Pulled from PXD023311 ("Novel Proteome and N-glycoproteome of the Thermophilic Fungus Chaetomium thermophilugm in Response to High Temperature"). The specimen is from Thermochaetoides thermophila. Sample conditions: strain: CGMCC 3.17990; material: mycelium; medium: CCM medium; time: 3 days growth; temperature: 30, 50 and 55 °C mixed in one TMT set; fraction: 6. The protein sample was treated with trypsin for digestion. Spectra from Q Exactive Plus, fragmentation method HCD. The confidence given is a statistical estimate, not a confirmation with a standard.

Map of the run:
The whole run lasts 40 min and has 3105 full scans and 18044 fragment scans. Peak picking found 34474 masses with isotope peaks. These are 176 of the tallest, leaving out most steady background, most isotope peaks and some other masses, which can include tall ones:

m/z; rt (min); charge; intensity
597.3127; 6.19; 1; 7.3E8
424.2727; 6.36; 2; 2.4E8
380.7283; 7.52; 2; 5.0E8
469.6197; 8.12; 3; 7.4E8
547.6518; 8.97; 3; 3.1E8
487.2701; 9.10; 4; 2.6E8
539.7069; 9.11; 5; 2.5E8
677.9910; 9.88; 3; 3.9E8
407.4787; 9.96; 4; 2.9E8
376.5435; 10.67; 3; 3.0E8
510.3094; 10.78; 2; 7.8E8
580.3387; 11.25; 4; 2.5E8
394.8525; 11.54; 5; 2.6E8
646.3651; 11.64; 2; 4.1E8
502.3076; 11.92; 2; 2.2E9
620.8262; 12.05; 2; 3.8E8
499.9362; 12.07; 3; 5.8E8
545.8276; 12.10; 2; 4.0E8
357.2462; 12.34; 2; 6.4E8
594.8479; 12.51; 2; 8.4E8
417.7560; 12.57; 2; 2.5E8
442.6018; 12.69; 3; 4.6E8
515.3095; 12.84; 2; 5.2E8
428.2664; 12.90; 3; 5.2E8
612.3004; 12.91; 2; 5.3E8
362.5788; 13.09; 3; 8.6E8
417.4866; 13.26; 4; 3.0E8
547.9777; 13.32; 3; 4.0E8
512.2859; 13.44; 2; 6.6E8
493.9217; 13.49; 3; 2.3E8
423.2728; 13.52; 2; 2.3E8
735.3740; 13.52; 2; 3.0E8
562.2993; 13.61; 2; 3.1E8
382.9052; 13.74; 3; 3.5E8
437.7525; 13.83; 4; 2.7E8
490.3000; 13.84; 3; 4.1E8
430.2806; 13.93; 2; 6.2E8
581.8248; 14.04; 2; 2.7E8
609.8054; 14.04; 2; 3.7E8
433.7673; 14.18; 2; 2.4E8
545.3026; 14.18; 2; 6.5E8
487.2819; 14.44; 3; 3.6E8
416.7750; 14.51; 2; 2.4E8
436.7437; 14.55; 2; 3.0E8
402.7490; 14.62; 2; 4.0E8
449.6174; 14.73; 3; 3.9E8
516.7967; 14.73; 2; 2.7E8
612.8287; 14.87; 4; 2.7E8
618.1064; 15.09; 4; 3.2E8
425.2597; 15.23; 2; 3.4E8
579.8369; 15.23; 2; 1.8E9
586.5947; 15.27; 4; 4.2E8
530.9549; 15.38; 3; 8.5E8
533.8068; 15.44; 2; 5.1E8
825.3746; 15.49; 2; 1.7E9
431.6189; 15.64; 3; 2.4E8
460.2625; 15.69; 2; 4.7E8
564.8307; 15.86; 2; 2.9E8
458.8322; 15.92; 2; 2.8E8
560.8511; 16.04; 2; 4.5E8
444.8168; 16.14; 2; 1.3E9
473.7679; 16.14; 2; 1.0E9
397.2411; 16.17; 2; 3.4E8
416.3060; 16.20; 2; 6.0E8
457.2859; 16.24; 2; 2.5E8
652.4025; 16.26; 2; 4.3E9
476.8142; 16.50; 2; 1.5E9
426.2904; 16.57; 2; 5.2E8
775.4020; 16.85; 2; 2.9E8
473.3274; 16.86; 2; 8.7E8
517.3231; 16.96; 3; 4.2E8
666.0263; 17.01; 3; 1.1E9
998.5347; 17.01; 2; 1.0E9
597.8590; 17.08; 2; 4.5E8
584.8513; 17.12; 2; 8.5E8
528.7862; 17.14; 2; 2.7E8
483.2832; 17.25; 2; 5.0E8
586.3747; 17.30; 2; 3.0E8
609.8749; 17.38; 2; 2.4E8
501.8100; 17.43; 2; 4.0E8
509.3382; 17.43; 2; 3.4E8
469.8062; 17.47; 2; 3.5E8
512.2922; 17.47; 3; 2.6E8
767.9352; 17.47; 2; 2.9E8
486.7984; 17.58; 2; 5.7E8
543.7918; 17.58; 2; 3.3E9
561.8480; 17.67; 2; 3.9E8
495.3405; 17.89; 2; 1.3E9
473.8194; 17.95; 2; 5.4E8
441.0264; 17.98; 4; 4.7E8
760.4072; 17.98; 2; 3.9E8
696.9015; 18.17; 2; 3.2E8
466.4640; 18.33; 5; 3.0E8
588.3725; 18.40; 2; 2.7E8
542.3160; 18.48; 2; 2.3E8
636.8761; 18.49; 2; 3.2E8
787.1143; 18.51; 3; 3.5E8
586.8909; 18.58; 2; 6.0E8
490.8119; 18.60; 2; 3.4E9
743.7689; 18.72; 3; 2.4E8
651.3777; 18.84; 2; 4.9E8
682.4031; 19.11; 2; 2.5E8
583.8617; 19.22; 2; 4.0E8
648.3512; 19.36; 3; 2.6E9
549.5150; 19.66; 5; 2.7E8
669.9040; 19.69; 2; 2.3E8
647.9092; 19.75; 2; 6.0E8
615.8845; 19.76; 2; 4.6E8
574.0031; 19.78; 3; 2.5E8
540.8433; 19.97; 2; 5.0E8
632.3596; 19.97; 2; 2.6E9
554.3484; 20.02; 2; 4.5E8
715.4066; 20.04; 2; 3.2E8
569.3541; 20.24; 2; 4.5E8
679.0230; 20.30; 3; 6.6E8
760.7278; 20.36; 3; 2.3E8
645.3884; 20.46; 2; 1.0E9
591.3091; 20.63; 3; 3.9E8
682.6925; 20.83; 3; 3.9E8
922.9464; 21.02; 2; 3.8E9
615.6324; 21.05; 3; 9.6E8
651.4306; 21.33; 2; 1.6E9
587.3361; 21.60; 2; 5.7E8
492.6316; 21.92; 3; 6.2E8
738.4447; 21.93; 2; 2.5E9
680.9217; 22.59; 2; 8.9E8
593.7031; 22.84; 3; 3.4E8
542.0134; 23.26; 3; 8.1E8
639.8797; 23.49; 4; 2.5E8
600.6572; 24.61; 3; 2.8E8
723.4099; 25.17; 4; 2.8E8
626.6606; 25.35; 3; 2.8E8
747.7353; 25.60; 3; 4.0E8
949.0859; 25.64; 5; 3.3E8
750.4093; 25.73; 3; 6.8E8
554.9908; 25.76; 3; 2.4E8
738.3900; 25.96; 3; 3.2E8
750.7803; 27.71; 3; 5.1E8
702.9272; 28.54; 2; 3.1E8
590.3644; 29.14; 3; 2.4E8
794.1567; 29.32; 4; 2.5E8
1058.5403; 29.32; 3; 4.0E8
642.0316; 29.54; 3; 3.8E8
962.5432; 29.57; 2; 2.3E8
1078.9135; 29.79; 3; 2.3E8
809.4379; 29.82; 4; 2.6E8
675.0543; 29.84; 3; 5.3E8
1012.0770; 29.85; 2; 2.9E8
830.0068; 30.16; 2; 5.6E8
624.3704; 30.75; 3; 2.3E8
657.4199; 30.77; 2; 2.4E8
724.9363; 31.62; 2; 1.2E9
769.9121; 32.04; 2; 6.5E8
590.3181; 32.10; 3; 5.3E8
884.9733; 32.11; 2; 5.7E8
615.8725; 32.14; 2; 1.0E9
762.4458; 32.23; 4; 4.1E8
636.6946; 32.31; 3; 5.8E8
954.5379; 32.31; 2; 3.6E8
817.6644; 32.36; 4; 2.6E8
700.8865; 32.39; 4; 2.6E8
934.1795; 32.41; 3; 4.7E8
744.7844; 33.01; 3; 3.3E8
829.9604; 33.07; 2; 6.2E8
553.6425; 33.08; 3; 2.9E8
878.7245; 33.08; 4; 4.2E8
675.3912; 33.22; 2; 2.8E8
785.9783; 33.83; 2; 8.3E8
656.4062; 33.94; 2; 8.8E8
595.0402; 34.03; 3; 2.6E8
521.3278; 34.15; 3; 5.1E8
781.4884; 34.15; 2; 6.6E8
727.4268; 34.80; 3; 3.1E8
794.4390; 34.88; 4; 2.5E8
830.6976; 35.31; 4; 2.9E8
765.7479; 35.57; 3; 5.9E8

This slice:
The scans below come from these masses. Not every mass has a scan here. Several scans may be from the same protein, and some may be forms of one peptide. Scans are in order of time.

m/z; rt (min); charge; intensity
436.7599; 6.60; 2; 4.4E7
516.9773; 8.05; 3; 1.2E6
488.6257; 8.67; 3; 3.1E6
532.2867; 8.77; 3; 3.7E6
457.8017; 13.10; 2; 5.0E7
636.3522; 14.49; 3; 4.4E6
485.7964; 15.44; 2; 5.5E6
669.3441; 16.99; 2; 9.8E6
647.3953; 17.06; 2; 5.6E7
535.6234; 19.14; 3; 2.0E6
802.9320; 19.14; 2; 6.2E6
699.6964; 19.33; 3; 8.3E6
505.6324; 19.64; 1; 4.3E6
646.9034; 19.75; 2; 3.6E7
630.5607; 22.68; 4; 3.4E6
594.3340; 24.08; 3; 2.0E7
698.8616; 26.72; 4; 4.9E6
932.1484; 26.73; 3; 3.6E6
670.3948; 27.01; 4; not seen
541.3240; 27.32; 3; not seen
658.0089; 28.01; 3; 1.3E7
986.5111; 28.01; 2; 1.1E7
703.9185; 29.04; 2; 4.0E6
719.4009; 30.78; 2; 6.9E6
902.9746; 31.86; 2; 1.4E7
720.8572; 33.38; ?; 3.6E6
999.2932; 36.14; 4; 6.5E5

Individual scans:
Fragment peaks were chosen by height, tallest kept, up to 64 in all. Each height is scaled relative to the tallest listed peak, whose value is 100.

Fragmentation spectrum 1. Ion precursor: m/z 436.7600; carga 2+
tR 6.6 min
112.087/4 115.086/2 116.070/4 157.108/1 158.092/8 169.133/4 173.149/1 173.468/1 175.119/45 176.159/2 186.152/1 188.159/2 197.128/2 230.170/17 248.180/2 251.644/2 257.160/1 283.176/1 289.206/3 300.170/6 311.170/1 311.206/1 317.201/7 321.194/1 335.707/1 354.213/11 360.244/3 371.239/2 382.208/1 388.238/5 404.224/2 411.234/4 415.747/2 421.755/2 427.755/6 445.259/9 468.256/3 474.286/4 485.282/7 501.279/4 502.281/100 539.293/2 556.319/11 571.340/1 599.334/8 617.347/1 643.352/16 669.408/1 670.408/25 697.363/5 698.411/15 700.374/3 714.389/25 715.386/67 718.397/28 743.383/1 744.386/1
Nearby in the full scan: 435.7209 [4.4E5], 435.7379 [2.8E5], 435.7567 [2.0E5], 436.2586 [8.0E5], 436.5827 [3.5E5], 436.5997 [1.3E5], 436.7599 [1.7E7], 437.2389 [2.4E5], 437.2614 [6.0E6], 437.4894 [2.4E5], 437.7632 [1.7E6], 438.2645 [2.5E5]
Peak identities: y1 (175.119); y3 (371.239); y5 (485.282); y6 (556.319); b1 (317.201); b2 (388.238); b3 (445.259); b4 (502.281); b5 (599.334); y1-H2O (157.108); y1-NH3 (158.092); y2-NH3 (257.160); y3-NH3 (354.213); y4-NH3 (411.234); y5-NH3 (468.256); y6-NH3 (539.293); a1 (289.206); a2 (360.244); a4 (474.286); a5 (571.340); prec-H2O(2+) (427.755); internal PV-CO (169.133); internal PV (197.128); internal GGPV (311.170); Imm-R-NH3 (112.087); tag ion (230.170)
Assignment: (+229.16)-SAGGPVR [0.85]

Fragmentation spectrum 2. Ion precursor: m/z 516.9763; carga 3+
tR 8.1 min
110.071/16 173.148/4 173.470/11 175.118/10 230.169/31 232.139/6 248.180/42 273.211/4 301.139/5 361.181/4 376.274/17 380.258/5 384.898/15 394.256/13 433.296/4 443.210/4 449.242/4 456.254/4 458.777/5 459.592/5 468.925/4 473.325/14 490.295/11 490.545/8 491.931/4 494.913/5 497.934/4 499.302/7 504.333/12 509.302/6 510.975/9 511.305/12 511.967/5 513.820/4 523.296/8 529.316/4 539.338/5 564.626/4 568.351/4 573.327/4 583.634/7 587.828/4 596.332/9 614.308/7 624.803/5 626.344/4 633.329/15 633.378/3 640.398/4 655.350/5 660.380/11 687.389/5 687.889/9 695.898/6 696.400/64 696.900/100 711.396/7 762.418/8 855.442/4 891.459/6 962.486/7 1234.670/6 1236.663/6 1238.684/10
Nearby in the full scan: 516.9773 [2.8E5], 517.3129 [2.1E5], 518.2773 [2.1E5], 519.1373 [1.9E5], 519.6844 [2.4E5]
Peak identities: y1 (376.274); y2 (504.333); y3 (633.378); y4 (762.418); y5 (891.459); y6 (962.486); b3(2+) (394.256); b4(2+) (458.777); b5(2+) (523.296); prec-H2O(3+) (510.975); prec-NH3(3+) (511.305); tag ion (230.169)
Assignment: (+229.16)-K(+229.16)AEEEQK(+229.16) [0.99]

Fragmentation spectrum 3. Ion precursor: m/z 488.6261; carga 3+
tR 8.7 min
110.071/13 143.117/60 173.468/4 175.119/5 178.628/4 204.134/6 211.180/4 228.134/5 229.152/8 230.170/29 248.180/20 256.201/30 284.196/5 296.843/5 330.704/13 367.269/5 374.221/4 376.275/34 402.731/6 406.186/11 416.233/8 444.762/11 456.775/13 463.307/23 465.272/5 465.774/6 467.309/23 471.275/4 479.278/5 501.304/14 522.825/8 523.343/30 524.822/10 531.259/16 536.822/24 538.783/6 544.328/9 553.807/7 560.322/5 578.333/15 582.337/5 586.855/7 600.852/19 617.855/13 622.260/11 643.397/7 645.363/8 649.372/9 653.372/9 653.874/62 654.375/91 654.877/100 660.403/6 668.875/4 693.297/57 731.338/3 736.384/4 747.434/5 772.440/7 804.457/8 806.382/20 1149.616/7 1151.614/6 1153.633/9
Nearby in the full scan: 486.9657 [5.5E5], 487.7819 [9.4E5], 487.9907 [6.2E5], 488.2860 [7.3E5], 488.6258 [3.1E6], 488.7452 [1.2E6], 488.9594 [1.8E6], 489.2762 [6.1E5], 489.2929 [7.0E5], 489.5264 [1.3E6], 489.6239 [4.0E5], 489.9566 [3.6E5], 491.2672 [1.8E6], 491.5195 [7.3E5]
Peak identities: y1 (376.275); y2(2+) (367.269); y4(2+) (467.309); y5(2+) (524.822); y6(2+) (582.337); b2 (416.233); b3 (531.259); b5 (731.338); tag ion (230.170)
Assignment: (+229.16)-ADDAEK(+229.16)K(+229.16) [0.90]

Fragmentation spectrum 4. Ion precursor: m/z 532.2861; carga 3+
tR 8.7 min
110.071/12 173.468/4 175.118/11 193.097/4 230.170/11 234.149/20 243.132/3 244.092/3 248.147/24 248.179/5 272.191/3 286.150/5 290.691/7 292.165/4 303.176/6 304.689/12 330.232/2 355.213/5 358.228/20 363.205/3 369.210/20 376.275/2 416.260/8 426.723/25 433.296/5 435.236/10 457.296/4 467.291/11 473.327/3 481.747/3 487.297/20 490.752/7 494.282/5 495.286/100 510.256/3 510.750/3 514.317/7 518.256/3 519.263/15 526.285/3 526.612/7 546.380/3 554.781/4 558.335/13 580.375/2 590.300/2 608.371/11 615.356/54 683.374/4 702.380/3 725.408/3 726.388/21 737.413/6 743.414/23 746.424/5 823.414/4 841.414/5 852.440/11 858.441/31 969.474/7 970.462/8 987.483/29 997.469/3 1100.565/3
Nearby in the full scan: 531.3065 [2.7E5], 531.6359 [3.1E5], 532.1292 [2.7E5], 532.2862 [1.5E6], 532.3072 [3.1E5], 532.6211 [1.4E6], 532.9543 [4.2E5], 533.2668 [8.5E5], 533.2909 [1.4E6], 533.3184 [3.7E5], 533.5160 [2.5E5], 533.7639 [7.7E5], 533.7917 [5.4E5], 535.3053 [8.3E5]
Peak identities: y1 (175.118); y2 (303.176); y3 (416.260); y4 (487.297); y5 (558.335); y6 (615.356); y7 (743.414); y8 (858.441); y9 (987.483); y10 (1100.565); b1 (358.228); b2 (495.286); b2(2+) (248.147); b3 (608.371); b3(2+) (304.689); b4 (737.413); b4(2+) (369.210); b5 (852.440); b5(2+) (426.723); b6(2+) (490.752); b7(2+) (519.263); b8(2+) (554.781); b9(2+) (590.300); y2-NH3 (286.150); y7-NH3 (726.388); y8-NH3 (841.414); y9-H2O (969.474); y9-NH3 (970.462); b6-H2O(2+) (481.747); b7-H2O(2+) (510.256); b7-NH3(2+) (510.750); a1 (330.232); a2 (467.291); a3 (580.375); prec-H2O(3+) (526.285); prec-NH3(3+) (526.612); internal IE (243.132); internal DQ (244.092); Imm-H (110.071); tag ion (230.170)
Assignment: (+229.16)-QHIEDQGAAIQR [0.99]

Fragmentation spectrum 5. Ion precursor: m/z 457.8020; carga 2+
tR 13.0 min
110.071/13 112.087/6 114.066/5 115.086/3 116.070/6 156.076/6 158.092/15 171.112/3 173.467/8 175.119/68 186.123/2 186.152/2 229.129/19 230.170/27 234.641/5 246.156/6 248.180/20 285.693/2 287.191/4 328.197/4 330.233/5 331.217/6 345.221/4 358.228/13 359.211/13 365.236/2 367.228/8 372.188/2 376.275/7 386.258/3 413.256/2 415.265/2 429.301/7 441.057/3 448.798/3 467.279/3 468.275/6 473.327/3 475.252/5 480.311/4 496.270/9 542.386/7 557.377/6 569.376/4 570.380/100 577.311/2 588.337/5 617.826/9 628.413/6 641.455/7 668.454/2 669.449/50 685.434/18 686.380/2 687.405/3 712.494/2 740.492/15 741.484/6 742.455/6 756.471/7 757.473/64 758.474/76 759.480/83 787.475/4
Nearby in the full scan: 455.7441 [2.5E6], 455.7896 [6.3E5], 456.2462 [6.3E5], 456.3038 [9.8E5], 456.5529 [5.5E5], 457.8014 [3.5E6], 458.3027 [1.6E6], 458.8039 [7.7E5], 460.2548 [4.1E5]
Peak identities: y1 (175.119); y2 (246.156); y3 (345.221); y5 (557.377); y6 (628.413); b1 (287.191); b2 (358.228); b4 (570.380); b5 (669.449); b6 (740.492); y1-NH3 (158.092); y2-NH3 (229.129); y3-NH3 (328.197); a2 (330.233); a3 (429.301); a4 (542.386); a5 (641.455); a6 (712.494); prec-H2O(2+) (448.798); Imm-R-NH3 (112.087); tag ion (230.170)
Assignment: (+229.16)-GAVLVAR [0.90]

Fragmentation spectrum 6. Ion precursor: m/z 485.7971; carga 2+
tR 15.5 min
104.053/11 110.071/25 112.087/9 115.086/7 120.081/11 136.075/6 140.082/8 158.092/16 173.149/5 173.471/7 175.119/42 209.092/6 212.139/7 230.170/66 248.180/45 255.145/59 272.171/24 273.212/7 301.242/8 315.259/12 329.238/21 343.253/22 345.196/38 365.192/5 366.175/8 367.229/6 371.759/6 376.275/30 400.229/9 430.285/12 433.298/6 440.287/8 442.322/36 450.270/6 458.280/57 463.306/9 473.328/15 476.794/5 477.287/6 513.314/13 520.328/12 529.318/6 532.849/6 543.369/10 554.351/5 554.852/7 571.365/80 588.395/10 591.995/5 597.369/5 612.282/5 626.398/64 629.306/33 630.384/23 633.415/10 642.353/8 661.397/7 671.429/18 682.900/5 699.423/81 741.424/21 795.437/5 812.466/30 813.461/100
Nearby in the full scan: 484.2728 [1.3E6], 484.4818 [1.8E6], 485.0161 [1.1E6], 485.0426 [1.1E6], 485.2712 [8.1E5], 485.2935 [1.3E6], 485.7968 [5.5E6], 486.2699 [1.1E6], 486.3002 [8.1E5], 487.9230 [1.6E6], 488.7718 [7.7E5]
Peak identities: nothing assigned
Assignment: none found

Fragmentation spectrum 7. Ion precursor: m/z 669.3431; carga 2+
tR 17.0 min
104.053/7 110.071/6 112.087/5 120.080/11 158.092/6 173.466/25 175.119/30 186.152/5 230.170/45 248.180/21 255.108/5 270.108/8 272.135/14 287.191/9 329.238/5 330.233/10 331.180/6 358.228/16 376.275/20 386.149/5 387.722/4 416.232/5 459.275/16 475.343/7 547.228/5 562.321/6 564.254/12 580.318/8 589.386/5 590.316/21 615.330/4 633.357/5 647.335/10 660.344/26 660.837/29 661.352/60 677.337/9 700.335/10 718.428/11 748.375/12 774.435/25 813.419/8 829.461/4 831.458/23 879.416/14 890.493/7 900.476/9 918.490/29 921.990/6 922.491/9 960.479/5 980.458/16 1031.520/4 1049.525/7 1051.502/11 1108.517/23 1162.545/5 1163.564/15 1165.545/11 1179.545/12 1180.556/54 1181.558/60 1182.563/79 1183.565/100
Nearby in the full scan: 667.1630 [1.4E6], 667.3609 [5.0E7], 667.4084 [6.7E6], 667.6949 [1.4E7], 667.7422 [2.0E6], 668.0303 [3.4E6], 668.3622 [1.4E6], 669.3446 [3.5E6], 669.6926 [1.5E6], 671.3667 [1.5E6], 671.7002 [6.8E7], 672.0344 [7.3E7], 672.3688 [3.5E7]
Peak identities: y1 (175.119); y5 (564.254); y6 (677.337); y7 (748.375); y8 (879.416); y9 (980.458); y10 (1051.502); b1 (287.191); b2 (358.228); b3 (459.275); b4 (590.316); b5 (661.352); b6 (774.435); b7 (831.458); b8 (918.490); b9 (1049.525); b10 (1163.564); y1-NH3 (158.092); y2-NH3 (272.135); y5-NH3 (547.228); b8-H2O (900.476); b9-H2O (1031.520); a2 (330.233); a4 (562.321); a5 (633.357); a8 (890.493); prec-H2O(2+) (660.344); prec-NH3(2+) (660.837); Imm-M (104.053); Imm-R-NH3 (112.087); tag ion (230.170)
Assignment: (+229.16)-GATMALGSMNR [0.99]

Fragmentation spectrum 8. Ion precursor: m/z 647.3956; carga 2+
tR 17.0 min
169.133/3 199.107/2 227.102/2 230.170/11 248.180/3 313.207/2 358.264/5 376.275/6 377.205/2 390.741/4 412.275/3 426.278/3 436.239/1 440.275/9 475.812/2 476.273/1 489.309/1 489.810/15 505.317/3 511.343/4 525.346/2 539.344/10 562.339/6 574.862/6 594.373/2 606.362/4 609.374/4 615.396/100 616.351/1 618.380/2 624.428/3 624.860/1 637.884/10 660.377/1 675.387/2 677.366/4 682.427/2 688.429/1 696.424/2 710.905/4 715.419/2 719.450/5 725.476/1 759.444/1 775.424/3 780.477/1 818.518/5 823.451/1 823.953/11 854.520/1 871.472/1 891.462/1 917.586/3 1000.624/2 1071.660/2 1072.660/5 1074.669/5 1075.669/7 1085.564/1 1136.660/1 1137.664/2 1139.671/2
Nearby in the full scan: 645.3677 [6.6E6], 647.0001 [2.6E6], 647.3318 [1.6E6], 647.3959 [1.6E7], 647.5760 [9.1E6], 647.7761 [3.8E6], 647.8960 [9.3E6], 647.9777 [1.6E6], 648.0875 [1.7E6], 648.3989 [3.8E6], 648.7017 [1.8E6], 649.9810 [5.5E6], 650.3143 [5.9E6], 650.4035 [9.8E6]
Peak identities: y1 (376.275); y2 (505.317); y3 (606.362); y4 (719.450); y5 (818.518); y6 (917.586); b1 (377.205); b2 (476.273); b4 (688.429); y1-H2O (358.264); b2-CH4SO (412.275); b3-CH4SO (511.343); b4-CH4SO (624.428); b5-CH4SO (725.476); b6-CH4SO (854.520); prec-CH4SO(2+) (615.396); tag ion (230.170)
Assignment: (+229.16)-M(+15.99)VVLTEK(+229.16) [0.90]

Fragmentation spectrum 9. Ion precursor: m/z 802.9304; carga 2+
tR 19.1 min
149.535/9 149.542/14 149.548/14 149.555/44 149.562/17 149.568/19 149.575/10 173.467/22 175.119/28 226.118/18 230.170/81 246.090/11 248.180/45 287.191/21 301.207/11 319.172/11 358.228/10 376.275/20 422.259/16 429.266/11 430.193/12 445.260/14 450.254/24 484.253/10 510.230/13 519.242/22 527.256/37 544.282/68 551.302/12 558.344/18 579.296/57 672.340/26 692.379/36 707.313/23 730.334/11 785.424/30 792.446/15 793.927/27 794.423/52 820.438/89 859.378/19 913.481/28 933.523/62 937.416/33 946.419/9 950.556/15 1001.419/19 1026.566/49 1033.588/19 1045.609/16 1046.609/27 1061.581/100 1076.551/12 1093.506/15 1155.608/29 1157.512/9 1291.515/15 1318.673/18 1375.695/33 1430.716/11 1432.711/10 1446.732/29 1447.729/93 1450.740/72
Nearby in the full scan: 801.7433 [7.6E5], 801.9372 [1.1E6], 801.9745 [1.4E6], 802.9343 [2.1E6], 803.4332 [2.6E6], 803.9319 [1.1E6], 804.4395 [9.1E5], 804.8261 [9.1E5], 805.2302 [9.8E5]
Peak identities: y1 (175.119); y3 (319.172); y5 (544.282); y6 (672.340); y7 (785.424); y8 (913.481); y9 (1026.566); y10 (1155.608); y11 (1318.673); b1 (287.191); b2 (450.254); b3 (579.296); b4 (692.379); b5 (820.438); b6 (933.523); b7 (1061.581); y5-NH3 (527.256); a2 (422.259); a3 (551.302); a5 (792.446); a7 (1033.588); prec-H2O(2+) (793.927); prec-NH3(2+) (794.423); internal QP (226.118); tag ion (230.170)
Assignment: (+229.16)-GYELQLQPQSGR [0.99]

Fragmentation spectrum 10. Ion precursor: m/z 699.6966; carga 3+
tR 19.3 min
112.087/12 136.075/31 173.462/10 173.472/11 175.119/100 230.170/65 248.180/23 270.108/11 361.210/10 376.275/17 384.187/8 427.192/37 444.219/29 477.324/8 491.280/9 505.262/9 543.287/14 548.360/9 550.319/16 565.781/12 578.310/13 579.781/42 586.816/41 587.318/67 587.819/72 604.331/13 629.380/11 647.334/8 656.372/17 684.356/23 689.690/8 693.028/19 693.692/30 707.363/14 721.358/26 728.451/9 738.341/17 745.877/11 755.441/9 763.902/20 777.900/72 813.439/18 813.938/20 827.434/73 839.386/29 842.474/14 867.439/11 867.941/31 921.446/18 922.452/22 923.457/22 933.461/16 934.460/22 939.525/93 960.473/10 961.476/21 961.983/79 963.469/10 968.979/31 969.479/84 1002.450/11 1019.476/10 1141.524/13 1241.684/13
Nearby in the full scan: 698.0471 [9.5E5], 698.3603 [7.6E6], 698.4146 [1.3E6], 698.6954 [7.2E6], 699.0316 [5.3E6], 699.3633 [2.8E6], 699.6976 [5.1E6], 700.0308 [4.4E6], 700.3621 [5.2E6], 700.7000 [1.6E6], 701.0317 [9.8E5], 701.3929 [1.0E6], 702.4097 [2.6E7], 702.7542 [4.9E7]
Peak identities: y1 (175.119); y4 (444.219); y5 (543.287); y6 (656.372); y7 (755.441); y8 (842.474); y9 (939.525); b3 (491.280); b4 (578.310); b5 (738.341); b6 (839.386); b7 (1002.450); b8(2+) (579.781); b11(2+) (721.358); b12(2+) (777.900); b13(2+) (827.434); b16(2+) (961.983); y4-NH3 (427.192); b8-NH3 (1141.524); b14-NH3(2+) (867.439); a4 (550.319); prec-H2O(3+) (693.692); internal PGD (270.108); Imm-R-NH3 (112.087); Imm-Y (136.075); tag ion (230.170)
Assignment: (+229.16)-GGFSC(+57.02)TYRPSVIVPGDR [0.99]

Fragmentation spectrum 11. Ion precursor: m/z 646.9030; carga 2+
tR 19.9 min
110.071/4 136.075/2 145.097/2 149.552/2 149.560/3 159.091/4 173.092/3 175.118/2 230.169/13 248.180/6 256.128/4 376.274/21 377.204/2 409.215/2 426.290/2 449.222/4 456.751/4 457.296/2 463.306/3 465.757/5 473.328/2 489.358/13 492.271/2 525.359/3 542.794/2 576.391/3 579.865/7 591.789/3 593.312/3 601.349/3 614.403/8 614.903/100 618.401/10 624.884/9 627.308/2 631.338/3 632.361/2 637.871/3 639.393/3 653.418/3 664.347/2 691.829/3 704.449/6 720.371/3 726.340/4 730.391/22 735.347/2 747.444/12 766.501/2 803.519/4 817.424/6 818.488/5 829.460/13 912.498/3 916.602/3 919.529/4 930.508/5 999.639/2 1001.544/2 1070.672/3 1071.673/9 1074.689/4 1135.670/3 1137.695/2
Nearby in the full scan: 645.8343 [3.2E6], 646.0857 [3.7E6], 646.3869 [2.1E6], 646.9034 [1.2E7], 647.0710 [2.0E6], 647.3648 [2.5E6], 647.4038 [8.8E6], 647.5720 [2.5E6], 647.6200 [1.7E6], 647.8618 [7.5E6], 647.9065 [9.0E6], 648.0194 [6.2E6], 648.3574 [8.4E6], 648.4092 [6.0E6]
Peak identities: y1 (376.274); y2 (463.306); y3 (576.391); y4 (704.449); y5 (803.519); y6 (916.602); b1 (377.204); b2-CH4SO (426.290); b3-CH4SO (525.359); b4-CH4SO (653.418); b5-CH4SO (766.501); prec-CH4SO(2+) (614.903); tag ion (230.169)
Assignment: (+229.16)-M(+15.99)LVQLSK(+229.16) [0.90]

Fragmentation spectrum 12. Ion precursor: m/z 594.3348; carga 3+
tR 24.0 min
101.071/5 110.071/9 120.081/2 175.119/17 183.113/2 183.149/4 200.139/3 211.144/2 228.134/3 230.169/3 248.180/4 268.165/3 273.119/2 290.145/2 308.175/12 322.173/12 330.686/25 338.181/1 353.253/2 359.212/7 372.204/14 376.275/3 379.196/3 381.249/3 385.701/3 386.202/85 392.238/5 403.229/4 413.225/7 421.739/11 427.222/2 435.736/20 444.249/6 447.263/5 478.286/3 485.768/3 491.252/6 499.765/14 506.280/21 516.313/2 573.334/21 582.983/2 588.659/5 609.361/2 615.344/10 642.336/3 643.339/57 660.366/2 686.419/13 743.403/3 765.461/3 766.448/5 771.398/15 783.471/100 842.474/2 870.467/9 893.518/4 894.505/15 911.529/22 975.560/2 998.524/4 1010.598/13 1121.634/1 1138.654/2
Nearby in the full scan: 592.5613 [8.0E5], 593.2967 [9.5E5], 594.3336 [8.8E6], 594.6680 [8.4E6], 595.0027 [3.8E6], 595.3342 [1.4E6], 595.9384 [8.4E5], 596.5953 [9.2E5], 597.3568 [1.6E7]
Peak identities: y1 (175.119); y2 (290.145); y3 (403.229); y4 (516.313); y5 (573.334); y6 (686.419); y7 (783.471); y7(2+) (392.238); y8 (911.529); y9 (1010.598); y10 (1138.654); b1 (359.212); b2 (506.280); b3 (643.339); b3(2+) (322.173); b4 (771.398); b4(2+) (386.202); b5 (870.467); b5(2+) (435.736); b6 (998.524); b6(2+) (499.765); y2-NH3 (273.119); y7-H2O (765.461); y7-NH3 (766.448); y8-H2O (893.518); y8-NH3 (894.505); y8-H2O(2+) (447.263); y10-NH3 (1121.634); b5-NH3(2+) (427.222); b6-NH3(2+) (491.252); a2 (478.286); a3 (615.344); a4 (743.403); a5 (842.474); prec-NH3(3+) (588.659); internal PL-CO (183.149); internal QV-CO (200.139); internal PL (211.144); internal QV (228.134); internal PLG (268.165); internal PLGL (381.249); internal PLGLLD (609.361); Imm-Q (101.071); Imm-H (110.071); Imm-F (120.081); tag ion (230.169)
Assignment: (+229.16)-EFHQVQPLGLLDR [0.99]

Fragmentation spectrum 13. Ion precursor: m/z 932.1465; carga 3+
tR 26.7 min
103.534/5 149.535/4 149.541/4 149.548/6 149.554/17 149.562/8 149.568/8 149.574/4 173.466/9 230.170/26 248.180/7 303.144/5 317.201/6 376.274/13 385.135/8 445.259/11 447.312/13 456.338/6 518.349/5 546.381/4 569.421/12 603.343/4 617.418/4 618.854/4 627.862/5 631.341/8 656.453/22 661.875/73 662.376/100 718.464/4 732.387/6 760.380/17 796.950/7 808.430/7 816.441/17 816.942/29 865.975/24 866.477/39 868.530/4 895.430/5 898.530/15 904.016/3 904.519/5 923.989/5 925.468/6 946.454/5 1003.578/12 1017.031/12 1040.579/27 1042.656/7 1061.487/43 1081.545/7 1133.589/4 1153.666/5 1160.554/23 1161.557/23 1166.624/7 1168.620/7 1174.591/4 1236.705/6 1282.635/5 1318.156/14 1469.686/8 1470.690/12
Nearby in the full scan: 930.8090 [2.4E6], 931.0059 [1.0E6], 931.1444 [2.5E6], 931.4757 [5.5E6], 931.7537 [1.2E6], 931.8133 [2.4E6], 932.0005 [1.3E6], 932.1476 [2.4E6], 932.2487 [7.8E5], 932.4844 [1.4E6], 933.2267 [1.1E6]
Peak identities: y1 (376.274); y2 (447.312); y3 (518.349); y4 (617.418); y5 (718.464); y8 (1003.578); y10(2+) (661.875); y13(2+) (816.441); y14(2+) (865.975); b1 (317.201); b2 (445.259); b3 (631.341); b4 (760.380); b5 (946.454); b6 (1061.487); b7 (1160.554); b10 (1469.686); a3 (603.343); a4 (732.387); prec-NH3(3+) (925.468); tag ion (230.170); y10(2+) M+1 (662.376); y13(2+) M+1 (816.942); y14(2+) M+1 (866.477); b7 M+1 (1161.557); b10 M+1 (1470.690)
Assignment: (+229.16)-SQWEWDVPPDYRPGMTVAAK(+229.16) selected as M+3 [0.99]

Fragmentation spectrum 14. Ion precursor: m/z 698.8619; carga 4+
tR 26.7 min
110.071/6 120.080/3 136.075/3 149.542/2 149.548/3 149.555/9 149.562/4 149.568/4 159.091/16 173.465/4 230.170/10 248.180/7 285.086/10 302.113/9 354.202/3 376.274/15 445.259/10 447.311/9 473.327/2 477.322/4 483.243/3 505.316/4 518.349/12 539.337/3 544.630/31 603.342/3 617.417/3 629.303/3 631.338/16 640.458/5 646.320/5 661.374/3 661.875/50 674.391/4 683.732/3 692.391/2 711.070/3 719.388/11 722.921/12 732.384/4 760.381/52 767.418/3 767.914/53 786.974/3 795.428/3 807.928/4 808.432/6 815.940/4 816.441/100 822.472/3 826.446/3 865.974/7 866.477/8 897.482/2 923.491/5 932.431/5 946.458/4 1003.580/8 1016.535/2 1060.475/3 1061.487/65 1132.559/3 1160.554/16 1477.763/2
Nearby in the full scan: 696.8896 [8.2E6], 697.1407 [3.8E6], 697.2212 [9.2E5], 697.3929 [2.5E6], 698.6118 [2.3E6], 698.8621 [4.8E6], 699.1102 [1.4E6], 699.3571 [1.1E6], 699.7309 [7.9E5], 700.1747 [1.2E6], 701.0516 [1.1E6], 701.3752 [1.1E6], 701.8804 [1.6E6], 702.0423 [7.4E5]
Peak identities: y1 (376.274); y2 (447.311); y3 (518.349); y4 (617.417); y8 (1003.580); y10(2+) (661.875); y11(2+) (719.388); y12(2+) (767.914); y13(2+) (816.441); y13(3+) (544.630); y14(2+) (865.974); y15(2+) (923.491); y16(2+) (1016.535); b2 (445.259); b3 (631.338); b4 (760.381); b5 (946.458); b6 (1061.487); b7 (1160.554); y13-NH3(2+) (807.928); a3 (603.342); a4 (732.384); a7 (1132.559); internal WD (302.113); internal PPDYR (629.303); Imm-Y (136.075); Imm-W (159.091); tag ion (230.170); y13-NH3(2+) M+1 (808.432); y14(2+) M+1 (866.477)
Assignment: (+229.16)-SQWEWDVPPDYRPGMTVAAK(+229.16) selected as M+1 [0.99]

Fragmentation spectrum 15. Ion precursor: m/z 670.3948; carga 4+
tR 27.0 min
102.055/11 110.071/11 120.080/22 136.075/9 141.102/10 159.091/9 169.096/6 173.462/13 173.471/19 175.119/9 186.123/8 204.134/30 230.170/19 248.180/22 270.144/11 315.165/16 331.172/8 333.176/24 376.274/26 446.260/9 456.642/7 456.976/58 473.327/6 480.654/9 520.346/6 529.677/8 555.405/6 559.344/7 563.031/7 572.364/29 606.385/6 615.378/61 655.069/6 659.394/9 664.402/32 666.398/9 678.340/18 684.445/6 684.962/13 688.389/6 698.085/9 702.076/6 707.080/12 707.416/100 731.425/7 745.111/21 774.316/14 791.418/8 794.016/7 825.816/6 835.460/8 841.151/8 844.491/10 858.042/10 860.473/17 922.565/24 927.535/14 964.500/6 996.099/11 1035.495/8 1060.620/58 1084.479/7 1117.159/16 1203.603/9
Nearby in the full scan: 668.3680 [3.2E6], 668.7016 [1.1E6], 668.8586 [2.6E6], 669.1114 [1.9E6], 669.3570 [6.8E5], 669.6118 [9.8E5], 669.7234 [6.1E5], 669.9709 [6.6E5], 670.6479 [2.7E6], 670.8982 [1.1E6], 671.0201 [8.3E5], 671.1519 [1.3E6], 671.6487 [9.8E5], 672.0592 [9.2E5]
Peak identities: nothing assigned
Assignment: none found

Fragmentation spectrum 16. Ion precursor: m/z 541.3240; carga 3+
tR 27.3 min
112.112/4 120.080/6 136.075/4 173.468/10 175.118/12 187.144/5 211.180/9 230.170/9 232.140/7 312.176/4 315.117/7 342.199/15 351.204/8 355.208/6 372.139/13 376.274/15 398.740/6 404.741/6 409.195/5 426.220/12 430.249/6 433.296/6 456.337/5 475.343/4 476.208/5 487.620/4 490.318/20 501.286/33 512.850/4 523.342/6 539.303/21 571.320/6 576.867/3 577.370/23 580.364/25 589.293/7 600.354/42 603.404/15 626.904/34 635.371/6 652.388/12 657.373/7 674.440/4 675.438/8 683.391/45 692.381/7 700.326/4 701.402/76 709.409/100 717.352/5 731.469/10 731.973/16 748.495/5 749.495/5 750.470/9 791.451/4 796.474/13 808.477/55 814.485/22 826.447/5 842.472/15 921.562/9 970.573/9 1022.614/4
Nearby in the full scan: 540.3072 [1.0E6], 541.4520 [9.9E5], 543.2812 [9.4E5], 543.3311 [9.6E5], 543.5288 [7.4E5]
Peak identities: y1 (175.118); y2 (312.176); y3 (426.220); y4 (539.303); y5 (652.388); y6 (709.409); y6(2+) (355.208); y7 (808.477); y7(2+) (404.741); y8 (921.562); y9 (1022.614); b2 (430.249); b3 (501.286); b4 (600.354); b5 (701.402); b6 (814.485); b8 (970.573); y3-NH3 (409.195); y6-NH3 (692.381); y7-NH3 (791.451); b5-H2O (683.391); b6-H2O (796.474); tag ion (230.170)
Assignment: (+229.16)-EAAVTIVGLINHR [0.99]

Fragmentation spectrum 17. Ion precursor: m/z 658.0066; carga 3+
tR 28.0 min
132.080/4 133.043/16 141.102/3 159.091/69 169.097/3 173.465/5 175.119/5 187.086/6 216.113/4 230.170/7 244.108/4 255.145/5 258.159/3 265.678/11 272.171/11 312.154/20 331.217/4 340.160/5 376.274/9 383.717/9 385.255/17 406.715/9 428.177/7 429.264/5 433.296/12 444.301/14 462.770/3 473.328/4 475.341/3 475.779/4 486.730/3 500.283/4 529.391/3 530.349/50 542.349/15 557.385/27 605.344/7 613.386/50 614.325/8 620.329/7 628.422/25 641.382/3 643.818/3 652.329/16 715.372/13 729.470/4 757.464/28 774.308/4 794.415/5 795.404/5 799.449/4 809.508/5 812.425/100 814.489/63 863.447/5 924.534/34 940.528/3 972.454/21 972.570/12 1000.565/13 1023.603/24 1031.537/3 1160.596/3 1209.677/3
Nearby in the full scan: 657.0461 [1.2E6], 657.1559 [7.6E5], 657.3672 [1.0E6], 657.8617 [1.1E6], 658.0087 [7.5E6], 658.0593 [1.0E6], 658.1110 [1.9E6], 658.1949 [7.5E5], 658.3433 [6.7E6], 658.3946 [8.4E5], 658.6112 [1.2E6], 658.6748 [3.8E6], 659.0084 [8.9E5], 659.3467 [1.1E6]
Peak identities: y1 (175.119); y2 (272.171); y3 (385.255); y4 (500.283); y5 (614.325); y6 (715.372); y7 (812.425); y7(2+) (406.715); y8 (972.454); y8(2+) (486.730); b1 (331.217); b2 (444.301); b3 (557.385); b4 (628.422); b5 (757.464); b6 (814.489); b7 (1000.565); b8 (1160.596); y2-NH3 (255.145); y7-H2O (794.415); y7-NH3 (795.404); a3 (529.391); a5 (729.470); a7 (972.570); prec-NH3(3+) (652.329); internal GW-CO (216.113); internal GW (244.108); internal PTND (428.177); Imm-C(cam) (133.043); Imm-W (159.091); tag ion (230.170)
Assignment: (+229.16)-TLIAEGWC(+57.02)PTNDLPR [0.99]

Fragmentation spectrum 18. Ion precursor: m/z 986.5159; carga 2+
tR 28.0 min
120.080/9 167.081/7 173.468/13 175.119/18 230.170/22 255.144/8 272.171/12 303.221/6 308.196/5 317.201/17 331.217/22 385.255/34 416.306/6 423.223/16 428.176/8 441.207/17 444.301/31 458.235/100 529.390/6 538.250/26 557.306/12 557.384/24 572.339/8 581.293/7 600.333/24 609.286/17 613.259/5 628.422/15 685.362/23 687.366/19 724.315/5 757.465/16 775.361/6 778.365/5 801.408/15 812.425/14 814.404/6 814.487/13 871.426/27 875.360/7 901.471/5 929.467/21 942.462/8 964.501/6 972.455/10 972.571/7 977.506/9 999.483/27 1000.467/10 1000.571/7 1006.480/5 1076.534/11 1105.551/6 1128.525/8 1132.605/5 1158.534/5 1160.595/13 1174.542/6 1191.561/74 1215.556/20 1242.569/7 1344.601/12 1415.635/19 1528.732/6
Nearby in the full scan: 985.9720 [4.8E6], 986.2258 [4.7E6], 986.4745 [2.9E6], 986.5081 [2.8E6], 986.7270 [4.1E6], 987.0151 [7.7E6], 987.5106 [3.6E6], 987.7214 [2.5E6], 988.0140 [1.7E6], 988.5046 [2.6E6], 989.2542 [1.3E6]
The same neutral mass as scan 17, in a different charge state and at about the same time. Shared peaks include scan 17's b6, b7, b8, y1, y2, y3, y7 and y8.
Peak identities: y1 (175.119); y2 (272.171); y3 (385.255); y7 (812.425); y8 (972.455); y9 (1158.534); y10 (1215.556); y11 (1344.601); y12 (1415.635); y13 (1528.732); b1 (331.217); b2 (444.301); b3 (557.384); b4 (628.422); b5 (757.465); b6 (814.487); b7 (1000.571); b8 (1160.595); y2-NH3 (255.144); a1 (303.221); a2 (416.306); a3 (529.390); a7 (972.571); a8 (1132.605); prec-H2O(2+) (977.506); internal PTND (428.176); tag ion (230.170)
Assignment: (+229.16)-TLIAEGWC(+57.02)PTNDLPR [0.90]

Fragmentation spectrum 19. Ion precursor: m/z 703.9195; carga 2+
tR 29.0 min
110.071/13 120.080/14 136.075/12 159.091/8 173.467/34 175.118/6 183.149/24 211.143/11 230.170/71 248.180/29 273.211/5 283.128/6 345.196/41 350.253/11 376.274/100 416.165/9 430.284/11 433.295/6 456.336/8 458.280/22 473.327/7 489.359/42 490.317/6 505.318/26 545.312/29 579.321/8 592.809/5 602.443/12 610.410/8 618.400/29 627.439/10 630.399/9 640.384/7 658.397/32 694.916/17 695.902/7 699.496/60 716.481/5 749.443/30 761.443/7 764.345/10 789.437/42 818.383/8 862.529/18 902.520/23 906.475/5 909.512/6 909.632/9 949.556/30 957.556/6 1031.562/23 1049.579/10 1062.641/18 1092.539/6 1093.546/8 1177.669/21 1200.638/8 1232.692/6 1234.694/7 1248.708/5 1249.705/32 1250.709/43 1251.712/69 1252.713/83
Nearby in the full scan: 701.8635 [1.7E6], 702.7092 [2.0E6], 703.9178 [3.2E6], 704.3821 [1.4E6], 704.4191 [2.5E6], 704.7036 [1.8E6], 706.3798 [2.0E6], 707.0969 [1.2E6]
Peak identities: y1 (376.274); y2 (505.318); y3 (618.400); y4 (749.443); y6 (949.556); b2 (458.280); b4 (658.397); b5 (789.437); b6 (902.520); b7 (1031.562); b4-H2O (640.384); a2 (430.284); a4 (630.399); a5 (761.443); prec-H2O(2+) (694.916); tag ion (230.170)
Assignment: (+229.16)-EVVTMLEK(+229.16) [0.98]

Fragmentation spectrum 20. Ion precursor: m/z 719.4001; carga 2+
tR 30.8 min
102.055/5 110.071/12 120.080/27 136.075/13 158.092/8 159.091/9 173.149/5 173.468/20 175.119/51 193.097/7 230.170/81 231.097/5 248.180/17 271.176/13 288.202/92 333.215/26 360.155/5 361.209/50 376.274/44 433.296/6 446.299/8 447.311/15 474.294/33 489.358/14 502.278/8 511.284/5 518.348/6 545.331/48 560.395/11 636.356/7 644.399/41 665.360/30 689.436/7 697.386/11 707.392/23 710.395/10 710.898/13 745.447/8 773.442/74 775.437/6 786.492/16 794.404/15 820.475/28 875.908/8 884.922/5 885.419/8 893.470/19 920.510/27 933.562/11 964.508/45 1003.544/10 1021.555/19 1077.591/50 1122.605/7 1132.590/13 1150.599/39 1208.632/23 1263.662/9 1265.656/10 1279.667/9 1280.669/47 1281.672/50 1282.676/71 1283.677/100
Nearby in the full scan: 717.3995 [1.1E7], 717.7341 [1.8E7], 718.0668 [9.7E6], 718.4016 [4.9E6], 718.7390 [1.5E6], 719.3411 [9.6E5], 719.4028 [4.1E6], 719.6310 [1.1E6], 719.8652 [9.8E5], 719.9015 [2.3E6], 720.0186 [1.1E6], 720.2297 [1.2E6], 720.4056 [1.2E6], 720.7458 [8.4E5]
Peak identities: y1 (175.119); y2 (288.202); y5 (665.360); y6 (794.404); y7 (893.470); y8 (964.508); y9 (1077.591); b1 (361.209); b2 (474.294); b3 (545.331); b4 (644.399); b5 (773.442); b6 (920.510); b7 (1021.555); b8 (1150.599); y1-NH3 (158.092); y2-NH3 (271.176); b7-H2O (1003.544); b8-H2O (1132.590); a1 (333.215); a2 (446.299); a5 (745.447); a8 (1122.605); prec-H2O(2+) (710.395); internal TE (231.097); Imm-E (102.055); Imm-F (120.080); tag ion (230.170); prec-H2O(2+) M+1 (710.898)
Assignment: (+229.16)-MLAVEFTEIR [0.99]

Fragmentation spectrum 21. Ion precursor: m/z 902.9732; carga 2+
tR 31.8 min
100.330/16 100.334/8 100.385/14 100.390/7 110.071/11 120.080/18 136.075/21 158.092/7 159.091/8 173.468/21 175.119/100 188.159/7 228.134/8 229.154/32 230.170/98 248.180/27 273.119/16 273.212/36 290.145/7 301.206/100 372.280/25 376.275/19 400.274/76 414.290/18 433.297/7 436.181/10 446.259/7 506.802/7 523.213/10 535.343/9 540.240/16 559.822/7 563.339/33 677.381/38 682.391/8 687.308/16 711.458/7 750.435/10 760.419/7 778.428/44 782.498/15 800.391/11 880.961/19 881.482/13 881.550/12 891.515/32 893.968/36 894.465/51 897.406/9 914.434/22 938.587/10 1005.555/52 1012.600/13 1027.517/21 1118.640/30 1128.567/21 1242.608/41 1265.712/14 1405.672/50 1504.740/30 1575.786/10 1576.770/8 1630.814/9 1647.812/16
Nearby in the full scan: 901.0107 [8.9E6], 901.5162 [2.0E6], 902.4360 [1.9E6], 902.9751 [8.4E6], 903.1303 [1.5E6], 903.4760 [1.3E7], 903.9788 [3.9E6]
Peak identities: y1 (175.119); y2 (290.145); y4 (540.240); y5 (687.308); y6 (800.391); y7 (914.434); y8 (1027.517); y9 (1128.567); y10 (1242.608); y11 (1405.672); y12 (1504.740); b1 (301.206); b2 (400.274); b3 (563.339); b4 (677.381); b5 (778.428); b6 (891.515); b7 (1005.555); b8 (1118.640); b9 (1265.712); b12 (1630.814); y1-NH3 (158.092); y2-NH3 (273.119); y3-NH3 (436.181); y4-NH3 (523.213); y7-NH3 (897.406); b5-H2O (760.419); a1 (273.212); a2 (372.280); a3 (535.343); a5 (750.435); prec-H2O(2+) (893.968); prec-NH3(2+) (894.465); internal LN (228.134); Imm-F (120.080); Imm-Y (136.075); tag ion (230.170)
Assignment: (+229.16)-AVYNTLNLFSYDR [0.99]

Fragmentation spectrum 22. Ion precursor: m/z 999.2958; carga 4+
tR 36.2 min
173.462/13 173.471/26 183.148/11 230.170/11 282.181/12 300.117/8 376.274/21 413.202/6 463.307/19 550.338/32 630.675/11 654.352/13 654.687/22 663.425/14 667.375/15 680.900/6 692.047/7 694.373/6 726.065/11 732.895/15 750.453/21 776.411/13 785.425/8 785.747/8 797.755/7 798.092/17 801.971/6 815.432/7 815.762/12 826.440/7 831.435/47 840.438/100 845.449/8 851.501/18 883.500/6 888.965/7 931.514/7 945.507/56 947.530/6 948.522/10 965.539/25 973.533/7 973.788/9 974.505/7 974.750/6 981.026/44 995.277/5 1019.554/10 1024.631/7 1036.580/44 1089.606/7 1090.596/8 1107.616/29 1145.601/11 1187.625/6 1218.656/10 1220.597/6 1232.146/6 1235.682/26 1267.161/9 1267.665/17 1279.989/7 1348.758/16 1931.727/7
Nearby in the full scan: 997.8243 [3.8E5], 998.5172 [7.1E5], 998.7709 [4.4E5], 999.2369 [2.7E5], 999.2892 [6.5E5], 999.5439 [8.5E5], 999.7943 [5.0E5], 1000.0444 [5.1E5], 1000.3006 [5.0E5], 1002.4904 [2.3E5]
Peak identities: y1 (376.274); y2 (463.307); y3 (550.338); y4 (663.425); y5 (750.453); y6 (851.501); y7 (965.539); y8 (1036.580); y9 (1107.616); y10 (1235.682); y11 (1348.758); b9 (1024.631); b11(2+) (667.375); b12(2+) (732.895); b13(2+) (776.411); b14(2+) (840.438); b15(2+) (888.965); b16(2+) (945.507); b17(2+) (981.026); b20(2+) (1145.601); b23(2+) (1267.161); y7-H2O (947.530); y7-NH3 (948.522); y8-NH3 (1019.554); y9-H2O (1089.606); y9-NH3 (1090.596); y10-NH3 (1218.656); b14-H2O(2+) (831.435); internal PIA (282.181); tag ion (230.170); b23(2+) M+1 (1267.665)
Assignment: (+229.16)-AAAAAVQVLH(+57.02)DMSQPIALTDTAALLQAANTSLSSK(+229.16) [0.60]; alternatively (+229.16)-AAAAAVQVLHD(+57.02)MSQPIALTDTAALLQAANTSLSSK(+229.16) [0.15]

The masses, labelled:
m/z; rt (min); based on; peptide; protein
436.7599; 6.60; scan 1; (+229.16)-SAGGPVR; T-complex protein 1 subunit delta (G0SBR0)
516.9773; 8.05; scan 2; (+229.16)-K(+229.16)AEEEQK(+229.16); CLU1
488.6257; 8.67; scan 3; (+229.16)-ADDAEK(+229.16)K(+229.16); CLU1
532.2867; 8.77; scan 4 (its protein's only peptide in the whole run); (+229.16)-QHIEDQGAAIQR; Actin interacting protein 3 C-terminal domain-containing protein (G0S222) (rests on one peptide)
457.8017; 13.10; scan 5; (+229.16)-GAVLVAR; CLU1
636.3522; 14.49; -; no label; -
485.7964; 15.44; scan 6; no label; -
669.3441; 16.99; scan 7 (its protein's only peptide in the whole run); (+229.16)-GATMALGSMNR; Putative vacuolar-protein sorting-associated protein (G0S6K8) (rests on one peptide)
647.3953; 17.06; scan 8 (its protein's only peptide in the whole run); (+229.16)-M(+15.99)VVLTEK(+229.16); Proteasome subunit beta (G0RXR3) (rests on one peptide)
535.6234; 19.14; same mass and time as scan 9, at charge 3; (+229.16)-GYELQLQPQSGR; Putative ADP-ribosylation factor-binding protein (G0S2J7)
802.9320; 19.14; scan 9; (+229.16)-GYELQLQPQSGR; Putative ADP-ribosylation factor-binding protein (G0S2J7)
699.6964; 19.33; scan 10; (+229.16)-GGFSC(+57.02)TYRPSVIVPGDR; non-specific serine/threonine protein kinase (G0SA62)
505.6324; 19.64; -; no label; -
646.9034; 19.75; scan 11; (+229.16)-M(+15.99)LVQLSK(+229.16); T-complex protein 1 subunit delta (G0SBR0)
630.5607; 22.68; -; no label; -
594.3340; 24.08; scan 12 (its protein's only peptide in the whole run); (+229.16)-EFHQVQPLGLLDR; ribonuclease Z (G0S423) (rests on one peptide)
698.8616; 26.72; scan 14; (+229.16)-SQWEWDVPPDYRPGMTVAAK(+229.16) selected as M+1; V-type proton ATPase subunit a (G0RYH7)
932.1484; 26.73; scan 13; (+229.16)-SQWEWDVPPDYRPGMTVAAK(+229.16) selected as M+3; V-type proton ATPase subunit a (G0RYH7)
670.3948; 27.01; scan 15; no label; -
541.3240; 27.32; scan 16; (+229.16)-EAAVTIVGLINHR; Putative ADP-ribosylation factor-binding protein (G0S2J7)
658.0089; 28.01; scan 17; (+229.16)-TLIAEGWC(+57.02)PTNDLPR; V-type proton ATPase subunit a (G0RYH7)
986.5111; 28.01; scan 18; (+229.16)-TLIAEGWC(+57.02)PTNDLPR; V-type proton ATPase subunit a (G0RYH7)
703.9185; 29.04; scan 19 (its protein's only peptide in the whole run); (+229.16)-EVVTMLEK(+229.16); Amine oxidase domain-containing protein (G0SCL6) (rests on one peptide)
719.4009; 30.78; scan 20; (+229.16)-MLAVEFTEIR; non-specific serine/threonine protein kinase (G0SA62)
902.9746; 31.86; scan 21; (+229.16)-AVYNTLNLFSYDR; V-type proton ATPase subunit a (G0RYH7)
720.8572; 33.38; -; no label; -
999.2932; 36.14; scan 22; (+229.16)-AAAAAVQVLH(+57.02)DMSQPIALTDTAALLQAANTSLSSK(+229.16) (uncertain); T-complex protein 1 subunit delta (G0SBR0), if the peptide is right

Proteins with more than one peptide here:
- Scans 1 and 11: 2 peptides of T-complex protein 1 subunit delta (CTHT_0054460, G0SBR0, Chaetomium thermophilum). These scans cover residues 106-112 and 252-258 of its 557 residues. Scan 22 may belong here too.
- Scans 2, 3 and 5: 3 peptides of Clustered mitochondria protein homolog (CLU1, G0S6Y4, Chaetomium thermophilum). These scans cover residues 378-384 and 633-645 of its 1276 residues.
- Scans 9 and 16: 2 peptides of Putative ADP-ribosylation factor-binding protein (CTHT_0017470, G0S2J7, Chaetomium thermophilum). These scans cover residues 62-74 and 577-588 of its 644 residues.
- Scans 10 and 20: 2 peptides of non-specific serine/threonine protein kinase (CTHT_0041130, G0SA62, Chaetomium thermophilum). These scans cover residues 756-782 of its 853 residues.
- Scans 13, 14, 17, 18 and 21: 3 peptides of V-type proton ATPase subunit a (CTHT_0006730, G0RYH7, Chaetomium thermophilum). These scans cover residues 326-338, 342-356 and 499-518 of its 878 residues.